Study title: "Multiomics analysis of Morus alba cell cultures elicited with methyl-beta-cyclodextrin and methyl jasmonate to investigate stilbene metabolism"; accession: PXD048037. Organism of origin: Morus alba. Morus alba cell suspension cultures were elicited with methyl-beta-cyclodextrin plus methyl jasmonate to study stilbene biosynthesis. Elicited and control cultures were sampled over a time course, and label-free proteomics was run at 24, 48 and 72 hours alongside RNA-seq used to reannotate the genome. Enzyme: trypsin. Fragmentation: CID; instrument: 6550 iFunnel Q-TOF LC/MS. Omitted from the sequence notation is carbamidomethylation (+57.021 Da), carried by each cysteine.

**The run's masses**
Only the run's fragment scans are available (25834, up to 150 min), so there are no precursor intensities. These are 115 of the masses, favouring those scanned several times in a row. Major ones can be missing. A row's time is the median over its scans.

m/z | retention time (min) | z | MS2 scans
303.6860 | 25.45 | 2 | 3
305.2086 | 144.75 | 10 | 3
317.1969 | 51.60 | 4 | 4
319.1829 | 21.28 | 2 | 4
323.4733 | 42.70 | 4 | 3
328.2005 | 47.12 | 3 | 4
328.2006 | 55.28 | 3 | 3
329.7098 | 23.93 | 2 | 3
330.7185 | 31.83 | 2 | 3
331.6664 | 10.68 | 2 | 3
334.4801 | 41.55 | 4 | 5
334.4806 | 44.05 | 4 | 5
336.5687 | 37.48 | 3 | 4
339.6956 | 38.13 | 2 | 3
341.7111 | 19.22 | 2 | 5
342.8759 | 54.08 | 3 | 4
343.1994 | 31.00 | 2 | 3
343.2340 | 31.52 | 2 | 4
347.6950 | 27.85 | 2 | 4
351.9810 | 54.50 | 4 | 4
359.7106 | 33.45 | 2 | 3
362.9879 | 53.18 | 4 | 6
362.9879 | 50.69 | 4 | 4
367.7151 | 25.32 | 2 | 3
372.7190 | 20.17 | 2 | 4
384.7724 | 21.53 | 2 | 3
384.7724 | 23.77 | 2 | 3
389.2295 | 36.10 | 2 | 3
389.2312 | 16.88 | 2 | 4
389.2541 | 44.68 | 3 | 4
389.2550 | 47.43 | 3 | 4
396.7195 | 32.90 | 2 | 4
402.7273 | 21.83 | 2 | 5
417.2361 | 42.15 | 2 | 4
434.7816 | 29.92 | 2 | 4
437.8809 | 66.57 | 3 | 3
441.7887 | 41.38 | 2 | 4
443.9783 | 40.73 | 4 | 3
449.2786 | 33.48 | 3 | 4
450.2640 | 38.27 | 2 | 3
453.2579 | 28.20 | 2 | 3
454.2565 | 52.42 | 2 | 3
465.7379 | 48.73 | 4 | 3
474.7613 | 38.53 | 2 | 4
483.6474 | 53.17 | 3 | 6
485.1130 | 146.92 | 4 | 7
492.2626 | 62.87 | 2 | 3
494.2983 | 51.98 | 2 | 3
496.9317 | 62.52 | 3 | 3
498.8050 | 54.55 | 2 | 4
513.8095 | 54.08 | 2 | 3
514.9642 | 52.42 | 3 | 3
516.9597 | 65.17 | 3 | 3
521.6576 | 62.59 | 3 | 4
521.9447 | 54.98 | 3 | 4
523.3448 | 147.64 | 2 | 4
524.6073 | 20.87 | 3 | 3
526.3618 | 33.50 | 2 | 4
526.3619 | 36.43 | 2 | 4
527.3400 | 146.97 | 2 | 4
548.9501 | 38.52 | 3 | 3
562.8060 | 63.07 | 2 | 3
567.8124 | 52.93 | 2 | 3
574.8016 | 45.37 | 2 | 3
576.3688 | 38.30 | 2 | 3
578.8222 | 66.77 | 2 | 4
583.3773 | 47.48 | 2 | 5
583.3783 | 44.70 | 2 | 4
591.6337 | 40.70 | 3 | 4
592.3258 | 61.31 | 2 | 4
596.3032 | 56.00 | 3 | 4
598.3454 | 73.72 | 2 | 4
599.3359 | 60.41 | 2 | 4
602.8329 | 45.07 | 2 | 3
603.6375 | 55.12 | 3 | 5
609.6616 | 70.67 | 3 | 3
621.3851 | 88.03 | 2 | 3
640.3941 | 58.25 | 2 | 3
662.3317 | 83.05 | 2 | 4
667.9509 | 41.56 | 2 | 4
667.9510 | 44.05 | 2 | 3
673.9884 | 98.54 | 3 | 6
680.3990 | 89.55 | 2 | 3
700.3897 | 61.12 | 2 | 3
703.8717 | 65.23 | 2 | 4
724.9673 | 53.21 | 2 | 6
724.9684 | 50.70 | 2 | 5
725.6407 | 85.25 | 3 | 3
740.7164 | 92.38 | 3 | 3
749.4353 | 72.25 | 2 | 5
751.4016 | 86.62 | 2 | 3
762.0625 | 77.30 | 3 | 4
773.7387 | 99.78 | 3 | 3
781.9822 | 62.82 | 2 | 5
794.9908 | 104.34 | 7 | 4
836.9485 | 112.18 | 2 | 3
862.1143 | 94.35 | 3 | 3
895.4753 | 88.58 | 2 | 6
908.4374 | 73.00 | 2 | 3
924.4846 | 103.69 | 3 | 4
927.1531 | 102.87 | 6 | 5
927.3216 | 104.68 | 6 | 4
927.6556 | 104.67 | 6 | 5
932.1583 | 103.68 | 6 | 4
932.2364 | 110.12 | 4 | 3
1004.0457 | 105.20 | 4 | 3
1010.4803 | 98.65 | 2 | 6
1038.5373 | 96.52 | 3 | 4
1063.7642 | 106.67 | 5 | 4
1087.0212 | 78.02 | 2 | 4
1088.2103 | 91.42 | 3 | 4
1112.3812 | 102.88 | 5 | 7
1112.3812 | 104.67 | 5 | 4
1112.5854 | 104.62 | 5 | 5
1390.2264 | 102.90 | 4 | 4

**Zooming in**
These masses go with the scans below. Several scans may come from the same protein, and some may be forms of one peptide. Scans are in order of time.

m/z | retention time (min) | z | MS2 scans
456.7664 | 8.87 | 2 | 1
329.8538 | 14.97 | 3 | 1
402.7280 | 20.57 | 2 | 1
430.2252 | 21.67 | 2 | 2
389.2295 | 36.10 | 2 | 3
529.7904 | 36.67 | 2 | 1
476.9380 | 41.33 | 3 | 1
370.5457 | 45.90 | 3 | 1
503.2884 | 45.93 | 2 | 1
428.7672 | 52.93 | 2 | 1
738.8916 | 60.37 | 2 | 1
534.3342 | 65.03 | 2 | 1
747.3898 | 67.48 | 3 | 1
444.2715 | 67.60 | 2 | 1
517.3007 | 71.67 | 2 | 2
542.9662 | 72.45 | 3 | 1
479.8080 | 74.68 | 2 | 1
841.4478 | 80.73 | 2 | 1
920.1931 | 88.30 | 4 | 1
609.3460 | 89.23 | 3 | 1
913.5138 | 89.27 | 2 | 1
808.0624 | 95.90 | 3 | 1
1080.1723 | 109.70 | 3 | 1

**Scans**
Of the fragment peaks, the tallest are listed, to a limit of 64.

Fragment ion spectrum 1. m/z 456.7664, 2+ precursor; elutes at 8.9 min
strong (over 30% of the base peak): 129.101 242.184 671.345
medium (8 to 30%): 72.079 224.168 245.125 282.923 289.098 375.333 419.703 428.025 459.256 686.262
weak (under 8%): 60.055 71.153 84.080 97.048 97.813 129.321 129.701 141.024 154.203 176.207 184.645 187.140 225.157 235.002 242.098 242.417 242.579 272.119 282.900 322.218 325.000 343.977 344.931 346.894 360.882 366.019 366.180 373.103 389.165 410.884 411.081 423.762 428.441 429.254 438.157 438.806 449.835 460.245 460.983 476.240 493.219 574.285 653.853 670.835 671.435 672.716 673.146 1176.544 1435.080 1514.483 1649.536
Possible identities:
* KLPNS[Formyl]LGR [unlikely, 15%]
* KLPNS[Formyl]IGR [unlikely, 15%]
The sequence fits with Ile and with Leu.
Protein: Putative disease resistance protein RGA4 (L484_023797, W9R509, Morus notabilis), if the peptide is right
Peak identities for the leading candidate: Imm-K-NH3 = 84.08; b2-NH3 = 225.16; b2 = 242.18; b3-NH3 = 322.22; y4 = 460.25; y5 = 574.29; y6 = 671.35

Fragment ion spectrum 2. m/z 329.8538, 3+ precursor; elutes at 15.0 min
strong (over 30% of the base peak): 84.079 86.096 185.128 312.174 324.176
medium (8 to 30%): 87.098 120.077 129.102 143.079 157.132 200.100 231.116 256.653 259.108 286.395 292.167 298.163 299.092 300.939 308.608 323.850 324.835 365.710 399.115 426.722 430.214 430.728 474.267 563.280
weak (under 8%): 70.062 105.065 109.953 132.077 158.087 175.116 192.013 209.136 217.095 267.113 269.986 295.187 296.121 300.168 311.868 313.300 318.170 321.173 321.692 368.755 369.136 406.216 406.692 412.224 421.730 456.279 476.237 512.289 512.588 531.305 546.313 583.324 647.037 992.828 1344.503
Possible identities:
* KEFASLHR [probable, 90%]
Protein: ATP synthase subunit d, mitochondrial (L484_014126, W9SNX9, Morus notabilis)
Peak identities: Imm-K-NH3 = 84.08; Imm-L/I = 86.10; Imm-L/I 13C = 87.10; Imm-F = 120.08; y1 = 175.12; y4 2+ = 256.65; y5 2+ = 292.17; y2 = 312.17; precursor-H2O 3+ = 323.85; precursor-NH3 3+ = 324.18; y7 2+ = 430.21; b4 = 476.24; y4 = 512.29; b5 = 563.28; y5 = 583.32

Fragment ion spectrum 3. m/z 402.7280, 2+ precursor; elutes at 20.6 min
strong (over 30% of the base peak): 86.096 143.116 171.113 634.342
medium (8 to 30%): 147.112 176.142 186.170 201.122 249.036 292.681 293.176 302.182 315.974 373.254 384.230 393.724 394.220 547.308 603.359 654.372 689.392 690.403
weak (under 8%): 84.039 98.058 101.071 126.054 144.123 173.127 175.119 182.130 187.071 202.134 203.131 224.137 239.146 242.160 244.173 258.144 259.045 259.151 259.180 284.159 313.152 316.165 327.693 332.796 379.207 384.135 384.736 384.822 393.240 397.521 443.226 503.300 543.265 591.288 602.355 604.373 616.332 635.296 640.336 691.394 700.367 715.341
Possible identities:
* LGSETLGK [possible, 60%]
Protein: Putative disease resistance protein RGA4 (L484_023797, W9R509, Morus notabilis), if the peptide is right
Peak identities: Imm-L/I = 86.10; a2 = 143.12; y1 = 147.11; b2 = 171.11; y4-NH3 2+ = 201.12; b3 = 258.14; precursor-H2O 2+ = 393.72; y5 = 547.31; y6-H2O = 616.33; y6 = 634.34; b7-H2O = 640.34

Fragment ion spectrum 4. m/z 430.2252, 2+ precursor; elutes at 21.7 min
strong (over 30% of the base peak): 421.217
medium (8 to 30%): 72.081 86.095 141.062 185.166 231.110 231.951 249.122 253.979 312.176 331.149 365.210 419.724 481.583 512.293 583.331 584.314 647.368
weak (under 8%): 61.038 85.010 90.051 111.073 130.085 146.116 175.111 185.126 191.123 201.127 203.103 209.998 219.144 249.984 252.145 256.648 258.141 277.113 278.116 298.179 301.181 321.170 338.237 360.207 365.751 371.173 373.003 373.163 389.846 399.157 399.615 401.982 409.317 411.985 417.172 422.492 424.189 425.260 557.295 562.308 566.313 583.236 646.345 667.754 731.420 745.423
Relative to scan 2, the neutral mass is about 128.10 Da lighter. Shared peaks include that scan's y2, y4, y4 2+ and y5.
Possible identities:
* EFASLHR [probable, 85%]
Protein: ATP synthase subunit d, mitochondrial (L484_014126, W9SNX9, Morus notabilis)
Peak identities: Imm-L/I = 86.10; a2 = 249.12; y4 2+ = 256.65; b2 = 277.11; y2 = 312.18; b4-H2O = 417.17; precursor-H2O 2+ = 421.22; y3 = 425.26; y4 = 512.29; y5-NH3 = 566.31; y5 = 583.33

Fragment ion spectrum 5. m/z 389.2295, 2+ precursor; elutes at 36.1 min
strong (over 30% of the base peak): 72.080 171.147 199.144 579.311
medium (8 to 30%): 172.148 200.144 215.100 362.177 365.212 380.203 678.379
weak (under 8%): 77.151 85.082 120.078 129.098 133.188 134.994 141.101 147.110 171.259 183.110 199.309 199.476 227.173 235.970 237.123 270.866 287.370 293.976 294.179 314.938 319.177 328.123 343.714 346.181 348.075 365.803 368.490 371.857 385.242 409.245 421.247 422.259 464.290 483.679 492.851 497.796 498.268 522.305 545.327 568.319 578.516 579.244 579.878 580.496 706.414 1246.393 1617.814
Possible identities:
* VVDVAFK [confident, 99%]
Protein: ATP synthase subunit d, mitochondrial (L484_014126, W9SNX9, Morus notabilis)
Peak identities: Imm-V = 72.08; Imm-F = 120.08; y1 = 147.11; a2 = 171.15; b2 = 199.14; int VD = 215.10; y2 = 294.18; y3 = 365.21; y4 = 464.29; y5 = 579.31; y6 = 678.38

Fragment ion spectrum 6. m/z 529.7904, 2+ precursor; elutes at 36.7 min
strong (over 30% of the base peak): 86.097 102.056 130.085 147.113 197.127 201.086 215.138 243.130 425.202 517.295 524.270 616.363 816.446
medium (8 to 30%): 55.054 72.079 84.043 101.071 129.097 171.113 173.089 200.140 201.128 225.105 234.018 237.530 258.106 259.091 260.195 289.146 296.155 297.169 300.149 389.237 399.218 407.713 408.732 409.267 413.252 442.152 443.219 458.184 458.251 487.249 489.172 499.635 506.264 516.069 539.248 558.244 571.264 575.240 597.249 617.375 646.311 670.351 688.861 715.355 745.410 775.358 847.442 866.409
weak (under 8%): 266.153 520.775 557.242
Possible identities:
* EIAEVQELK [confident, 99%]
Protein: ATP synthase subunit d, mitochondrial (L484_014126, W9SNX9, Morus notabilis)
Peak identities: Imm-V = 72.08; Imm-E-H2O = 84.04; Imm-L/I = 86.10; Imm-Q = 101.07; a1 = 102.06; y1-NH3 = 130.09; y1 = 147.11; int AE = 201.09; a2 = 215.14; b2 = 243.13; int QE = 258.11; y2 = 260.20; b3-H2O = 296.16; y3 = 389.24; y7 2+ = 408.73; b4-H2O = 425.20; b4 = 443.22; y4 = 517.30; precursor-H2O 2+ = 520.78; b5-H2O = 524.27; y5 = 616.36; b6 = 670.35; y6 = 745.41; y7 = 816.45

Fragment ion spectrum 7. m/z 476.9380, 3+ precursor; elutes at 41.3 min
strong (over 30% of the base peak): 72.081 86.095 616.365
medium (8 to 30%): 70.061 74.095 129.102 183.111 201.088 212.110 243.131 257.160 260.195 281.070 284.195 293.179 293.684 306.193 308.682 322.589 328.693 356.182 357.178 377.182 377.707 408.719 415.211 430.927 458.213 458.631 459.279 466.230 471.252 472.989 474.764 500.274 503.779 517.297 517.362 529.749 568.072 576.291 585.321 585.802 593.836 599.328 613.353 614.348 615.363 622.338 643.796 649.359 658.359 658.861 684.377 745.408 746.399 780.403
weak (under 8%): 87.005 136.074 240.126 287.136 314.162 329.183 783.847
Against scan 6, this peptide measures about 370.23 Da heavier. Recurring here: scan 6's y2, y4, y5 and y6. Shifted by that mass, divided by the ion's charge: scan 6's b2 to 613.35 (b5 here), y7 2+ to 593.84 (y10 2+ here).
Possible identities:
* IEKEIAEVQELK [confident, 99%]
Protein: ATP synthase subunit d, mitochondrial (L484_014126, W9SNX9, Morus notabilis)
Peak identities: Imm-V = 72.08; Imm-L/I = 86.10; y1-H2O = 129.10; int AE = 201.09; b2 = 243.13; y2 = 260.20; y5 2+ = 308.68; int EVQ = 357.18; y7 2+ = 408.72; precursor-NH3 3+ = 471.25; b4 = 500.27; y4 = 517.30; b10-H2O 2+ = 576.29; y10-NH3 2+ = 585.32; y10 2+ = 593.84; y5-NH3 = 599.33; b5 = 613.35; y5 = 616.37; y11-H2O 2+ = 649.36; y11 2+ = 658.36; y11 2+ 13C = 658.86; y6 = 745.41

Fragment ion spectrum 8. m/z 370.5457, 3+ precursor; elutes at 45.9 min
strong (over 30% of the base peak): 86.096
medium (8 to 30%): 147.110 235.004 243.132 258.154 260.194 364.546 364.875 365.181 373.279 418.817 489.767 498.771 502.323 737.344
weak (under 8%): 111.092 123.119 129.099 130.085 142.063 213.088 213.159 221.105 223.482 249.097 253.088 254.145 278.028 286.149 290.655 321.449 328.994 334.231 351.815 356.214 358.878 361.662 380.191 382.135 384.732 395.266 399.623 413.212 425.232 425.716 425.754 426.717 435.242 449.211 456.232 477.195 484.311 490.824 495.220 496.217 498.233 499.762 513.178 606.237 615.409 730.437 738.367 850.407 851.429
Possible identities:
* LEHDLELLK [confident, 99%]
Protein: Chaperone protein (L484_013650, W9QX74, Morus notabilis)
Peak identities: Imm-L/I = 86.10; y1-NH3 = 130.09; y1 = 147.11; b2 = 243.13; y2 = 260.19; int LEL = 356.21; precursor-H2O 3+ = 364.55; precursor-NH3 3+ = 364.88; y3 = 373.28; b3 = 380.19; int EHD = 382.14; b7 2+ = 425.72; y4-H2O = 484.31; y8-H2O 2+ = 489.77; b4 = 495.22; y8 2+ = 498.77; y4 = 502.32; y5 = 615.41; y6 = 730.44; b6 = 737.34

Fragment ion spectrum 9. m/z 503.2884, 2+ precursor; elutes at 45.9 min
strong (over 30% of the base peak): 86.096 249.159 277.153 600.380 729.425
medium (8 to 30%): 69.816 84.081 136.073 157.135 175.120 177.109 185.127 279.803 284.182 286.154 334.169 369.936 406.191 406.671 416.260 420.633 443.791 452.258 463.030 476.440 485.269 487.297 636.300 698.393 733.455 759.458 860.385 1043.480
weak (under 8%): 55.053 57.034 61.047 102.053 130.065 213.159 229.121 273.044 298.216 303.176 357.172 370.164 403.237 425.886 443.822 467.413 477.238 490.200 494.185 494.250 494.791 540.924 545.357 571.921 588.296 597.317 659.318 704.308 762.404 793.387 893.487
Possible identities:
* IYEIALQR [confident, 99%]
Protein: Haloacid dehalogenase-like hydrolase domain-containing protein 3 (L484_003872, W9RRW5, Morus notabilis)
Peak identities: Imm-L/I = 86.10; Imm-E = 102.05; Imm-Y = 136.07; y1 = 175.12; int IA = 185.13; a2 = 249.16; b2 = 277.15; y2-NH3 = 286.15; y2 = 303.18; b3 = 406.19; y3 = 416.26; y4 = 487.30; y5 = 600.38; y6 = 729.43

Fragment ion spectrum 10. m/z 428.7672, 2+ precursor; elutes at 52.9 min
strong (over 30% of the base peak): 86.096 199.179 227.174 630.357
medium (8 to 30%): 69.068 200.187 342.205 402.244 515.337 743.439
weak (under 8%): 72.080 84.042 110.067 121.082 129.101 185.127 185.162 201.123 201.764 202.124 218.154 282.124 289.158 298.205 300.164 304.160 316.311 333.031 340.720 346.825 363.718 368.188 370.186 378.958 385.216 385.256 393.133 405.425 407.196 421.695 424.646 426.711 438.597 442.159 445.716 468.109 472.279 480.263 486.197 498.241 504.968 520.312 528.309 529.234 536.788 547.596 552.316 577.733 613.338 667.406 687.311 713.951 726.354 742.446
Possible identities:
* IIDLLNR [probable, 95%]
Protein: DEAD-box ATP-dependent RNA helicase 53 (L484_017721, W9T057, Morus notabilis)
Peak identities: Imm-L/I = 86.10; a2 = 199.18; b2 = 227.17; y2 = 289.16; b3 = 342.21; y6-NH3 2+ = 363.72; y3-NH3 = 385.22; y3 = 402.24; y4 = 515.34; y5-NH3 = 613.34; y5 = 630.36; y6 = 743.44

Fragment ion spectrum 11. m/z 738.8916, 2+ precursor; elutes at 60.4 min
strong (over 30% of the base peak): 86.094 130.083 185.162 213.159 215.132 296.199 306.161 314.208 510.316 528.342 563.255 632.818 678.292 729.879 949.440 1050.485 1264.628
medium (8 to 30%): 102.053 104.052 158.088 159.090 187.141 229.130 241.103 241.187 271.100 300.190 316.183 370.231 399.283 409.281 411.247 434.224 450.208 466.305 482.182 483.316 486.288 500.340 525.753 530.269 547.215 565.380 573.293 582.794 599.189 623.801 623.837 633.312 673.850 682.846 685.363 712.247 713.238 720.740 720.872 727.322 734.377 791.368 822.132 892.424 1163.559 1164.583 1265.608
Possible identities:
* LVTLTGTLDEQMR [confident, 99%]
Protein: RNA-binding protein Nova-1 (L484_007994, W9QT90, Morus notabilis)
Peak identities: Imm-L/I = 86.09; Imm-M = 104.05; a2 = 185.16; b2 = 213.16; b3-H2O = 296.20; y2 = 306.16; b3 = 314.21; b4-H2O = 409.28; y3 = 434.22; y9 2+ = 525.75; b5 = 528.34; y4 = 563.26; y10-H2O 2+ = 573.29; y11-H2O 2+ = 623.80; y11 2+ = 632.82; y5 = 678.29; precursor-H2O 2+ = 729.88; y6 = 791.37; y7 = 892.42; y8 = 949.44; y9 = 1050.49; y10 = 1163.56; y11 = 1264.63

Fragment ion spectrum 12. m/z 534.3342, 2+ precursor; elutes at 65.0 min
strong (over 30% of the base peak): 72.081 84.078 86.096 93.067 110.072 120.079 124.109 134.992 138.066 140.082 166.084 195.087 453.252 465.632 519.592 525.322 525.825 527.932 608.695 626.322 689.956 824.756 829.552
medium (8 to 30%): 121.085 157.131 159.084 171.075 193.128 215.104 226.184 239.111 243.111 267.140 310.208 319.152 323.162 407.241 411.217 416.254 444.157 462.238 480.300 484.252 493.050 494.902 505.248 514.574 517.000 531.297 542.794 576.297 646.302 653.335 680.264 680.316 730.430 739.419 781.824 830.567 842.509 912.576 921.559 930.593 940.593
Possible identities:
* HTFLPVLIK [probable, 90%]
Protein: Dihydrolipoamide acetyltransferase component of pyruvate dehydrogenase complex (L484_007206, W9S1D3, Morus notabilis)
Peak identities: Imm-V = 72.08; Imm-L/I = 86.10; Imm-H = 110.07; Imm-F = 120.08; b2 = 239.11; precursor-H2O 2+ = 525.32; precursor-NH3 2+ = 525.83; y7 = 829.55; y8-H2O = 912.58; b8 = 921.56; y8 = 930.59

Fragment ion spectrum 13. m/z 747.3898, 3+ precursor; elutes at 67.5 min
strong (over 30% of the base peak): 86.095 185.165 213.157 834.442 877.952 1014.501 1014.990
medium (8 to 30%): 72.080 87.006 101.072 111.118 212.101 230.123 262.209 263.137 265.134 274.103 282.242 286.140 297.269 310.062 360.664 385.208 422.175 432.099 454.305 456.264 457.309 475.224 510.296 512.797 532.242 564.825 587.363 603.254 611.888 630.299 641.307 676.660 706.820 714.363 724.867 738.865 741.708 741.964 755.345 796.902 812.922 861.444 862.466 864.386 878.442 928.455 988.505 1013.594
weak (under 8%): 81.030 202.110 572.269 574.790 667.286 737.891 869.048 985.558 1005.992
Possible identities:
* VIGDTSGPIMGTHLSSVLDNAR [probable, 90%]
Protein: Chaperone protein (L484_013650, W9QX74, Morus notabilis)
Peak identities: Imm-V = 72.08; Imm-L/I = 86.10; a2 = 185.17; b2 = 213.16; int GDT = 274.10; y5-NH3 2+ = 286.14; b4 = 385.21; y4 = 475.22; b7 = 630.30; y21 3+ = 714.36; b15-H2O 2+ = 724.87; precursor-NH3 3+ = 741.71; y15-H2O 2+ = 796.90; y16 2+ = 834.44; y8 = 861.44; y17 2+ = 877.95; y18 2+ = 928.46; y20-NH3 2+ = 1005.99; y20 2+ = 1014.50

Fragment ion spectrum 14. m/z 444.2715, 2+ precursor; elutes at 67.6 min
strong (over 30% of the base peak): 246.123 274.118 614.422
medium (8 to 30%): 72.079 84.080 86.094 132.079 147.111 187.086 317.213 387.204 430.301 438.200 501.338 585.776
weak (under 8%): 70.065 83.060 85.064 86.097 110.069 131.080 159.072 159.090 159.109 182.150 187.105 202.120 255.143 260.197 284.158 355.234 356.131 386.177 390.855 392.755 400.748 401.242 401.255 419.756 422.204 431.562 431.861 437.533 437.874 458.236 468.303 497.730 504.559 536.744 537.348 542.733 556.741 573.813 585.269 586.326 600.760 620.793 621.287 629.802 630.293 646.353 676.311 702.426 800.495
Possible identities:
* SWLALGIK [confident, 99%]
Protein: ERBB-3 BINDING PROTEIN 1 (L484_012024, W9R290, Morus notabilis)
Peak identities: Imm-K-NH3 = 84.08; Imm-L/I = 86.10; y1 = 147.11; Imm-W = 159.09; a2 = 246.12; y2 = 260.20; b2 = 274.12; y3 = 317.21; int LALG = 355.23; b3 = 387.20; y7 2+ = 400.75; y4 = 430.30; b4 = 458.24; y5 = 501.34; y6 = 614.42; y7 = 800.50

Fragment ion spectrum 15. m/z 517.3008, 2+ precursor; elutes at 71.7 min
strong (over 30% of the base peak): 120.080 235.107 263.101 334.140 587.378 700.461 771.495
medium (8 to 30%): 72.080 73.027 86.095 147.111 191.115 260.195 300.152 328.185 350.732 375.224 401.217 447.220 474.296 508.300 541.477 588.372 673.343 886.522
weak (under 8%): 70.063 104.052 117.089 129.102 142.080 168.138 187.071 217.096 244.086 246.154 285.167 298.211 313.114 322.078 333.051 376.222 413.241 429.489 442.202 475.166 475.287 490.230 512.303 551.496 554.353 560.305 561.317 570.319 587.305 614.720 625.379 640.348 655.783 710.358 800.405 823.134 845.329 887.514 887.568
Possible identities:
* FDALLVDLK [confident, 99%]
Protein: ATP synthase subunit d, mitochondrial (L484_014126, W9SNX9, Morus notabilis)
Peak identities: Imm-V = 72.08; Imm-L/I = 86.10; Imm-F = 120.08; y1-H2O = 129.10; y1 = 147.11; int DA = 187.07; a2 = 235.11; y2 = 260.20; b2 = 263.10; int ALL = 298.21; int DAL = 300.15; int LVD = 328.19; b3 = 334.14; y6 2+ = 350.73; y3 = 375.22; int DALL = 413.24; b4 = 447.22; y4 = 474.30; precursor-H2O 2+ = 508.30; b5 = 560.31; y5 = 587.38; y6 = 700.46; y7 = 771.50; y8 = 886.52

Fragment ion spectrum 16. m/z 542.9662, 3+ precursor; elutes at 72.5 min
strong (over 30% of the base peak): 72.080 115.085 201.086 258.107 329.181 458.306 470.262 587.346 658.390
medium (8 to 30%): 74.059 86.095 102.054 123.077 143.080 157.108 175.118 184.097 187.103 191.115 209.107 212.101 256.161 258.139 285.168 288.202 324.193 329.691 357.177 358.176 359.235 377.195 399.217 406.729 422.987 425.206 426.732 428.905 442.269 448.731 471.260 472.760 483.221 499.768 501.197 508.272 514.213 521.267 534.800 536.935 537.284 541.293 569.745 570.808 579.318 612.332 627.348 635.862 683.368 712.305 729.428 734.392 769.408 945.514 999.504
Possible identities:
* AADVIAAANTAAEVALR [confident, 99%]
Protein: ERBB-3 BINDING PROTEIN 1 (L484_012024, W9R290, Morus notabilis)
Peak identities: Imm-V = 72.08; Imm-T = 74.06; Imm-L/I = 86.10; Imm-E = 102.05; a2 = 115.09; b2 = 143.08; y1-H2O = 157.11; y1 = 175.12; int AE = 201.09; b3 = 258.11; y2 = 288.20; a4 = 329.18; b4 = 357.18; y3 = 359.24; y8-H2O 2+ = 406.73; y4 = 458.31; b5 = 470.26; y9 2+ = 472.76; y10-NH3 2+ = 499.77; y10 2+ = 508.27; y11-H2O 2+ = 534.80; precursor-NH3 3+ = 537.28; b6 = 541.29; y12-NH3 2+ = 570.81; y12 2+ = 579.32; y5 = 587.35; b7 = 612.33; y13-NH3 2+ = 627.35; y13 2+ = 635.86; y6 = 658.39; b8 = 683.37; y7 = 729.43; y15-NH3 2+ = 734.39; y16-H2O 2+ = 769.41

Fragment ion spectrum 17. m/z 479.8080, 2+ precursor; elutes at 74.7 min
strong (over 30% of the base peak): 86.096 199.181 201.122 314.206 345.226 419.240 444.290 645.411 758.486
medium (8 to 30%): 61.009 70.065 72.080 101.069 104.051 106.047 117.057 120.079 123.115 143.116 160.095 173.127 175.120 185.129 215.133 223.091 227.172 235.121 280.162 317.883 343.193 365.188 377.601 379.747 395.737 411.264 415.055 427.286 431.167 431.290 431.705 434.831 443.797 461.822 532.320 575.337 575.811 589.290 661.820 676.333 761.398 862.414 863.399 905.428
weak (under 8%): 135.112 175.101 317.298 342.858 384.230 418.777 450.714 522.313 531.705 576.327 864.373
Possible identities:
* TVLIIPFR [confident, 98%]
Protein: Nicalin (L484_016307, W9S647, Morus notabilis)
Peak identities: Imm-P = 70.07; Imm-V = 72.08; Imm-L/I = 86.10; Imm-F = 120.08; a2 = 173.13; y1 = 175.12; b2 = 201.12; b3 = 314.21; y6 2+ = 379.75; y3 = 419.24; b4 = 427.29; y4 = 532.32; y5 = 645.41; y6 = 758.49

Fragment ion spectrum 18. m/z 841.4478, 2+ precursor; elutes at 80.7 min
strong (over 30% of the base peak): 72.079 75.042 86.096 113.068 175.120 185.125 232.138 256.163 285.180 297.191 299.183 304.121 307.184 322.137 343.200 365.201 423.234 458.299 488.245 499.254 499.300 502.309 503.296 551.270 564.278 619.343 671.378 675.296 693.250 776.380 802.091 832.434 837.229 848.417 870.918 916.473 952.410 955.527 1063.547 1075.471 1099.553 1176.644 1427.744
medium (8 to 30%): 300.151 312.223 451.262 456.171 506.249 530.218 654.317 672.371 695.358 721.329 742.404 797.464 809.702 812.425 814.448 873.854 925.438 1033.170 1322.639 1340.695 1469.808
Possible identities:
* ALASYLFNTENALVR [probable, 90%]
Protein: Chaperone protein (L484_013650, W9QX74, Morus notabilis)
Peak identities: Imm-V = 72.08; Imm-L/I = 86.10; y1 = 175.12; b3 = 256.16; int ASY = 322.14; b4 = 343.20; b5-H2O = 488.25; b6 = 619.34; precursor-H2O 2+ = 832.43; y8 = 916.47; y9 = 1063.55; y10 = 1176.64

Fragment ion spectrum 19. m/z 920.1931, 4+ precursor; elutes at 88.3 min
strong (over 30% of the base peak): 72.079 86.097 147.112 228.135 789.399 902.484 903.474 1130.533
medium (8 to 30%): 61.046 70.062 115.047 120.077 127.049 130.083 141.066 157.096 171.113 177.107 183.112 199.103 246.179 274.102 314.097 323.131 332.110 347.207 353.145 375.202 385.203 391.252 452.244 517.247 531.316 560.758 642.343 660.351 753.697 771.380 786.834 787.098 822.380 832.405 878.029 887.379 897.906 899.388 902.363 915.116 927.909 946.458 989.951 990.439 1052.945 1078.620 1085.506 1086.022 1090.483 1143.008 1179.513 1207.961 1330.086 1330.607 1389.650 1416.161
Possible identities: no confident match

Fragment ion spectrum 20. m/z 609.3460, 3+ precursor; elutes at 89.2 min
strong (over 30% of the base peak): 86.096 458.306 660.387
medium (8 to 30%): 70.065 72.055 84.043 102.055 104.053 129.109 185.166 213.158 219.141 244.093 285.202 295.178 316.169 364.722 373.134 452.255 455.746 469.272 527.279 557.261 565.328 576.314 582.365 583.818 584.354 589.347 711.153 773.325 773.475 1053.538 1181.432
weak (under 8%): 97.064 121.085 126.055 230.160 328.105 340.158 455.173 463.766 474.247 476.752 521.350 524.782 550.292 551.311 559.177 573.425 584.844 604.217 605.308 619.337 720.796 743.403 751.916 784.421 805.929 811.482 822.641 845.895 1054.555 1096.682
Possible identities:
* VIQQLVENEIAMGILR [confident, 99%]
Protein: Chaperone protein (L484_013650, W9QX74, Morus notabilis)
Peak identities: Imm-E-H2O = 84.04; Imm-L/I = 86.10; Imm-E = 102.06; Imm-M = 104.05; a2 = 185.17; b2 = 213.16; int EN = 244.09; y5 2+ = 295.18; int IAM = 316.17; int ENE = 373.13; b4-NH3 = 452.26; y4 = 458.31; b4 = 469.27; b5-NH3 = 565.33; b5 = 582.37; y5 = 589.35; y6 = 660.39; y13 2+ = 743.40; y7 = 773.48; b9 = 1053.54

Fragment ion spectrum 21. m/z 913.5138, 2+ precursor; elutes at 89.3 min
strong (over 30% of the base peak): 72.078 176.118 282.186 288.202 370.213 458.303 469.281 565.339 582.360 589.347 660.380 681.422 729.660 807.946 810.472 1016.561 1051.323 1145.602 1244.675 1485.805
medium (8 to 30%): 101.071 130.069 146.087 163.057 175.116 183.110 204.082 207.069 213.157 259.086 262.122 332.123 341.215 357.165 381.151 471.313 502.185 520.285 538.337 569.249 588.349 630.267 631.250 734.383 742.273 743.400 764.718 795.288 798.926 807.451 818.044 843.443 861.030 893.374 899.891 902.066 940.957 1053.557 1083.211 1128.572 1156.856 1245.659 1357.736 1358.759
The same neutral mass as scan 20, in a different charge state and at about the same time. Shared peaks include scan 20's b2, b4, b5, b9, y4, y5, y6 and y13 2+.
Possible identities:
* VIQQLVENEIAMGILR [confident, 99%]
Protein: Chaperone protein (L484_013650, W9QX74, Morus notabilis)
Peak identities: Imm-V = 72.08; Imm-Q = 101.07; y1 = 175.12; b2 = 213.16; y2 = 288.20; b3 = 341.22; y4 = 458.30; b4 = 469.28; b5-NH3 = 565.34; b5 = 582.36; y5 = 589.35; y6 = 660.38; b6 = 681.42; y13 2+ = 743.40; y14-NH3 2+ = 798.93; y14 2+ = 807.45; y14 2+ 13C = 807.95; b7 = 810.47; y9 = 1016.56; b9 = 1053.56; y10-NH3 = 1128.57; y10 = 1145.60; y11 = 1244.68; y12 = 1357.74; y13 = 1485.81

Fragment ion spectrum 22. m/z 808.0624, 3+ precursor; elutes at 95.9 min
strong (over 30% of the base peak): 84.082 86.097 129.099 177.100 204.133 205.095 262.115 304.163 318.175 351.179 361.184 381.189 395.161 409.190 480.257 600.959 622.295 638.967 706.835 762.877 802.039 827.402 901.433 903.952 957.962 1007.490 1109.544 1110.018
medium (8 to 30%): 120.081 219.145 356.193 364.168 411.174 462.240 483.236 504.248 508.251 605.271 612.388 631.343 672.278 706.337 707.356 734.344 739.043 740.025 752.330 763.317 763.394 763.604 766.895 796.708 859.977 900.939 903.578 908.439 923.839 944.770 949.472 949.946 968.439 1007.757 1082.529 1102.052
Possible identities:
* GFGFVNFELTDDAAHAVEALNGK [confident, 99%]
Protein: Polyadenylate-binding protein (L484_007218, W9QTQ3, Morus notabilis)
Peak identities: Imm-L/I = 86.10; Imm-F = 120.08; a2 = 177.10; y2 = 204.13; b2 = 205.10; b3 = 262.12; int GFV = 304.16; y3 = 318.18; int ALNG = 356.19; int FVN = 361.18; a4 = 381.19; b4 = 409.19; a5 = 480.26; b5 = 508.25; b6-NH3 = 605.27; b6 = 622.30; y6 = 631.34; y14 2+ = 706.34; y21 3+ = 740.03; b7-NH3 = 752.33; y15 2+ = 762.88; precursor-H2O 3+ = 802.04; y16 2+ = 827.40; y17 2+ = 900.94; y17 2+ 13C = 901.43; y18 2+ = 957.96; y19 2+ = 1007.49; y21 2+ = 1109.54; b21 2+ = 1110.02

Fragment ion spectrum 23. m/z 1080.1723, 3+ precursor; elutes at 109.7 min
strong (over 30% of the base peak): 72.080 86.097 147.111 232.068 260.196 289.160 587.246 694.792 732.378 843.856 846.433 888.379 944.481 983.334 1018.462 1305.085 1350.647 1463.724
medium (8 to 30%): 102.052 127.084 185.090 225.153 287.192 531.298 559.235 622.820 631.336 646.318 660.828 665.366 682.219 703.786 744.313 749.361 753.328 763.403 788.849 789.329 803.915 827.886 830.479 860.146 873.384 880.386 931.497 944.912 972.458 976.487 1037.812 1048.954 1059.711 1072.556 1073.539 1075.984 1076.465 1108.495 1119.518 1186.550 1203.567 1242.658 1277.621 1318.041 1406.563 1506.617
Possible identities:
* DKDAEPTEFEES[Formyl]VAQAIFDLENTNQELK [unlikely, 25%]
* DKDAEPT[Formyl]EFEESVAQAIFDLENTNQELK [unlikely, 15%]
Too few site-determining ions to place the modification firmly.
Protein: 40S ribosomal protein S7 (L484_019950, W9R7J6, Morus notabilis), if the peptide is right
Peak identities for the leading candidate: Imm-V = 72.08; Imm-L/I = 86.10; y1 = 147.11; y2 = 260.20; b5 = 559.24; y5 = 631.34; b12 2+ = 703.79; y6 = 732.38; b13-H2O 2+ = 744.31; b13 2+ = 753.33; b14 2+ = 788.85; b15-H2O 2+ = 843.86; y7 = 846.43; b16 2+ = 888.38; b17 2+ = 944.91; b18 2+ = 1018.46; b19 2+ = 1075.98; y10-NH3 = 1186.55; y10 = 1203.57; y11 = 1350.65; b12 = 1406.56; y12 = 1463.72

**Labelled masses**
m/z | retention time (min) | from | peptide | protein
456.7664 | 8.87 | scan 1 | KLPNS[Formyl]LGR (only a guess) | Putative disease resistance protein RGA4 (W9R509), if the peptide is right
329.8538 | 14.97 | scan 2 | KEFASLHR | ATP synthase subunit d, mitochondrial (W9SNX9)
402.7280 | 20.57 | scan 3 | LGSETLGK (uncertain) | Putative disease resistance protein RGA4 (W9R509), if the peptide is right
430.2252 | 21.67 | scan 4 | EFASLHR | ATP synthase subunit d, mitochondrial (W9SNX9)
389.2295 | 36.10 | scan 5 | VVDVAFK | ATP synthase subunit d, mitochondrial (W9SNX9)
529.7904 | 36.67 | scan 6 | EIAEVQELK | ATP synthase subunit d, mitochondrial (W9SNX9)
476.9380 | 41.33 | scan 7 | IEKEIAEVQELK | ATP synthase subunit d, mitochondrial (W9SNX9)
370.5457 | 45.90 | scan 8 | LEHDLELLK | Chaperone protein (W9QX74)
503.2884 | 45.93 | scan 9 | IYEIALQR | Haloacid dehalogenase-like hydrolase domain-containing protein 3 (W9RRW5)
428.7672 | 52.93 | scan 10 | IIDLLNR | DEAD-box ATP-dependent RNA helicase 53 (W9T057)
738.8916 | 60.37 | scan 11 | LVTLTGTLDEQMR | RNA-binding protein Nova-1 (W9QT90)
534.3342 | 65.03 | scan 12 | HTFLPVLIK | Dihydrolipoamide acetyltransferase component of pyruvate dehydrogenase complex (W9S1D3)
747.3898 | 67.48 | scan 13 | VIGDTSGPIMGTHLSSVLDNAR | Chaperone protein (W9QX74)
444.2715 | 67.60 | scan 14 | SWLALGIK | ERBB-3 BINDING PROTEIN 1 (W9R290)
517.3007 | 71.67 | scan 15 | FDALLVDLK | ATP synthase subunit d, mitochondrial (W9SNX9)
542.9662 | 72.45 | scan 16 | AADVIAAANTAAEVALR | ERBB-3 BINDING PROTEIN 1 (W9R290)
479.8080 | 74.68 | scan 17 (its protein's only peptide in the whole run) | TVLIIPFR | Nicalin (W9S647) (rests on one peptide)
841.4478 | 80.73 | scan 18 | ALASYLFNTENALVR | Chaperone protein (W9QX74)
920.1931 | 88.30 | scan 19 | unknown | -
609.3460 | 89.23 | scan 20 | VIQQLVENEIAMGILR | Chaperone protein (W9QX74)
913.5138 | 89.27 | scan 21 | VIQQLVENEIAMGILR | Chaperone protein (W9QX74)
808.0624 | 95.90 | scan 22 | GFGFVNFELTDDAAHAVEALNGK | Polyadenylate-binding protein (W9QTQ3)
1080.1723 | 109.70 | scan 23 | DKDAEPTEFEES[Formyl]VAQAIFDLENTNQELK (only a guess) | 40S ribosomal protein S7 (W9R7J6), if the peptide is right

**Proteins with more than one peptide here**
- Scans 2, 4, 5, 6, 7 and 15: 6 peptides of ATP synthase subunit d, mitochondrial (L484_014126, W9SNX9, Morus notabilis). These scans cover residues 8-14, 35-42, 103-111 and 124-135 of its 168 residues.
- Scans 8, 13, 18, 20 and 21: 4 peptides of Chaperone protein (L484_013650, W9QX74, Morus notabilis). These scans cover residues 170-191, 540-548, 717-731 and 926-941 of its 985 residues.
- Scans 14 and 16: 2 peptides of ERBB-3 BINDING PROTEIN 1 (L484_012024, W9R290, Morus notabilis). These scans cover residues 151-167 and 379-386 of its 424 residues.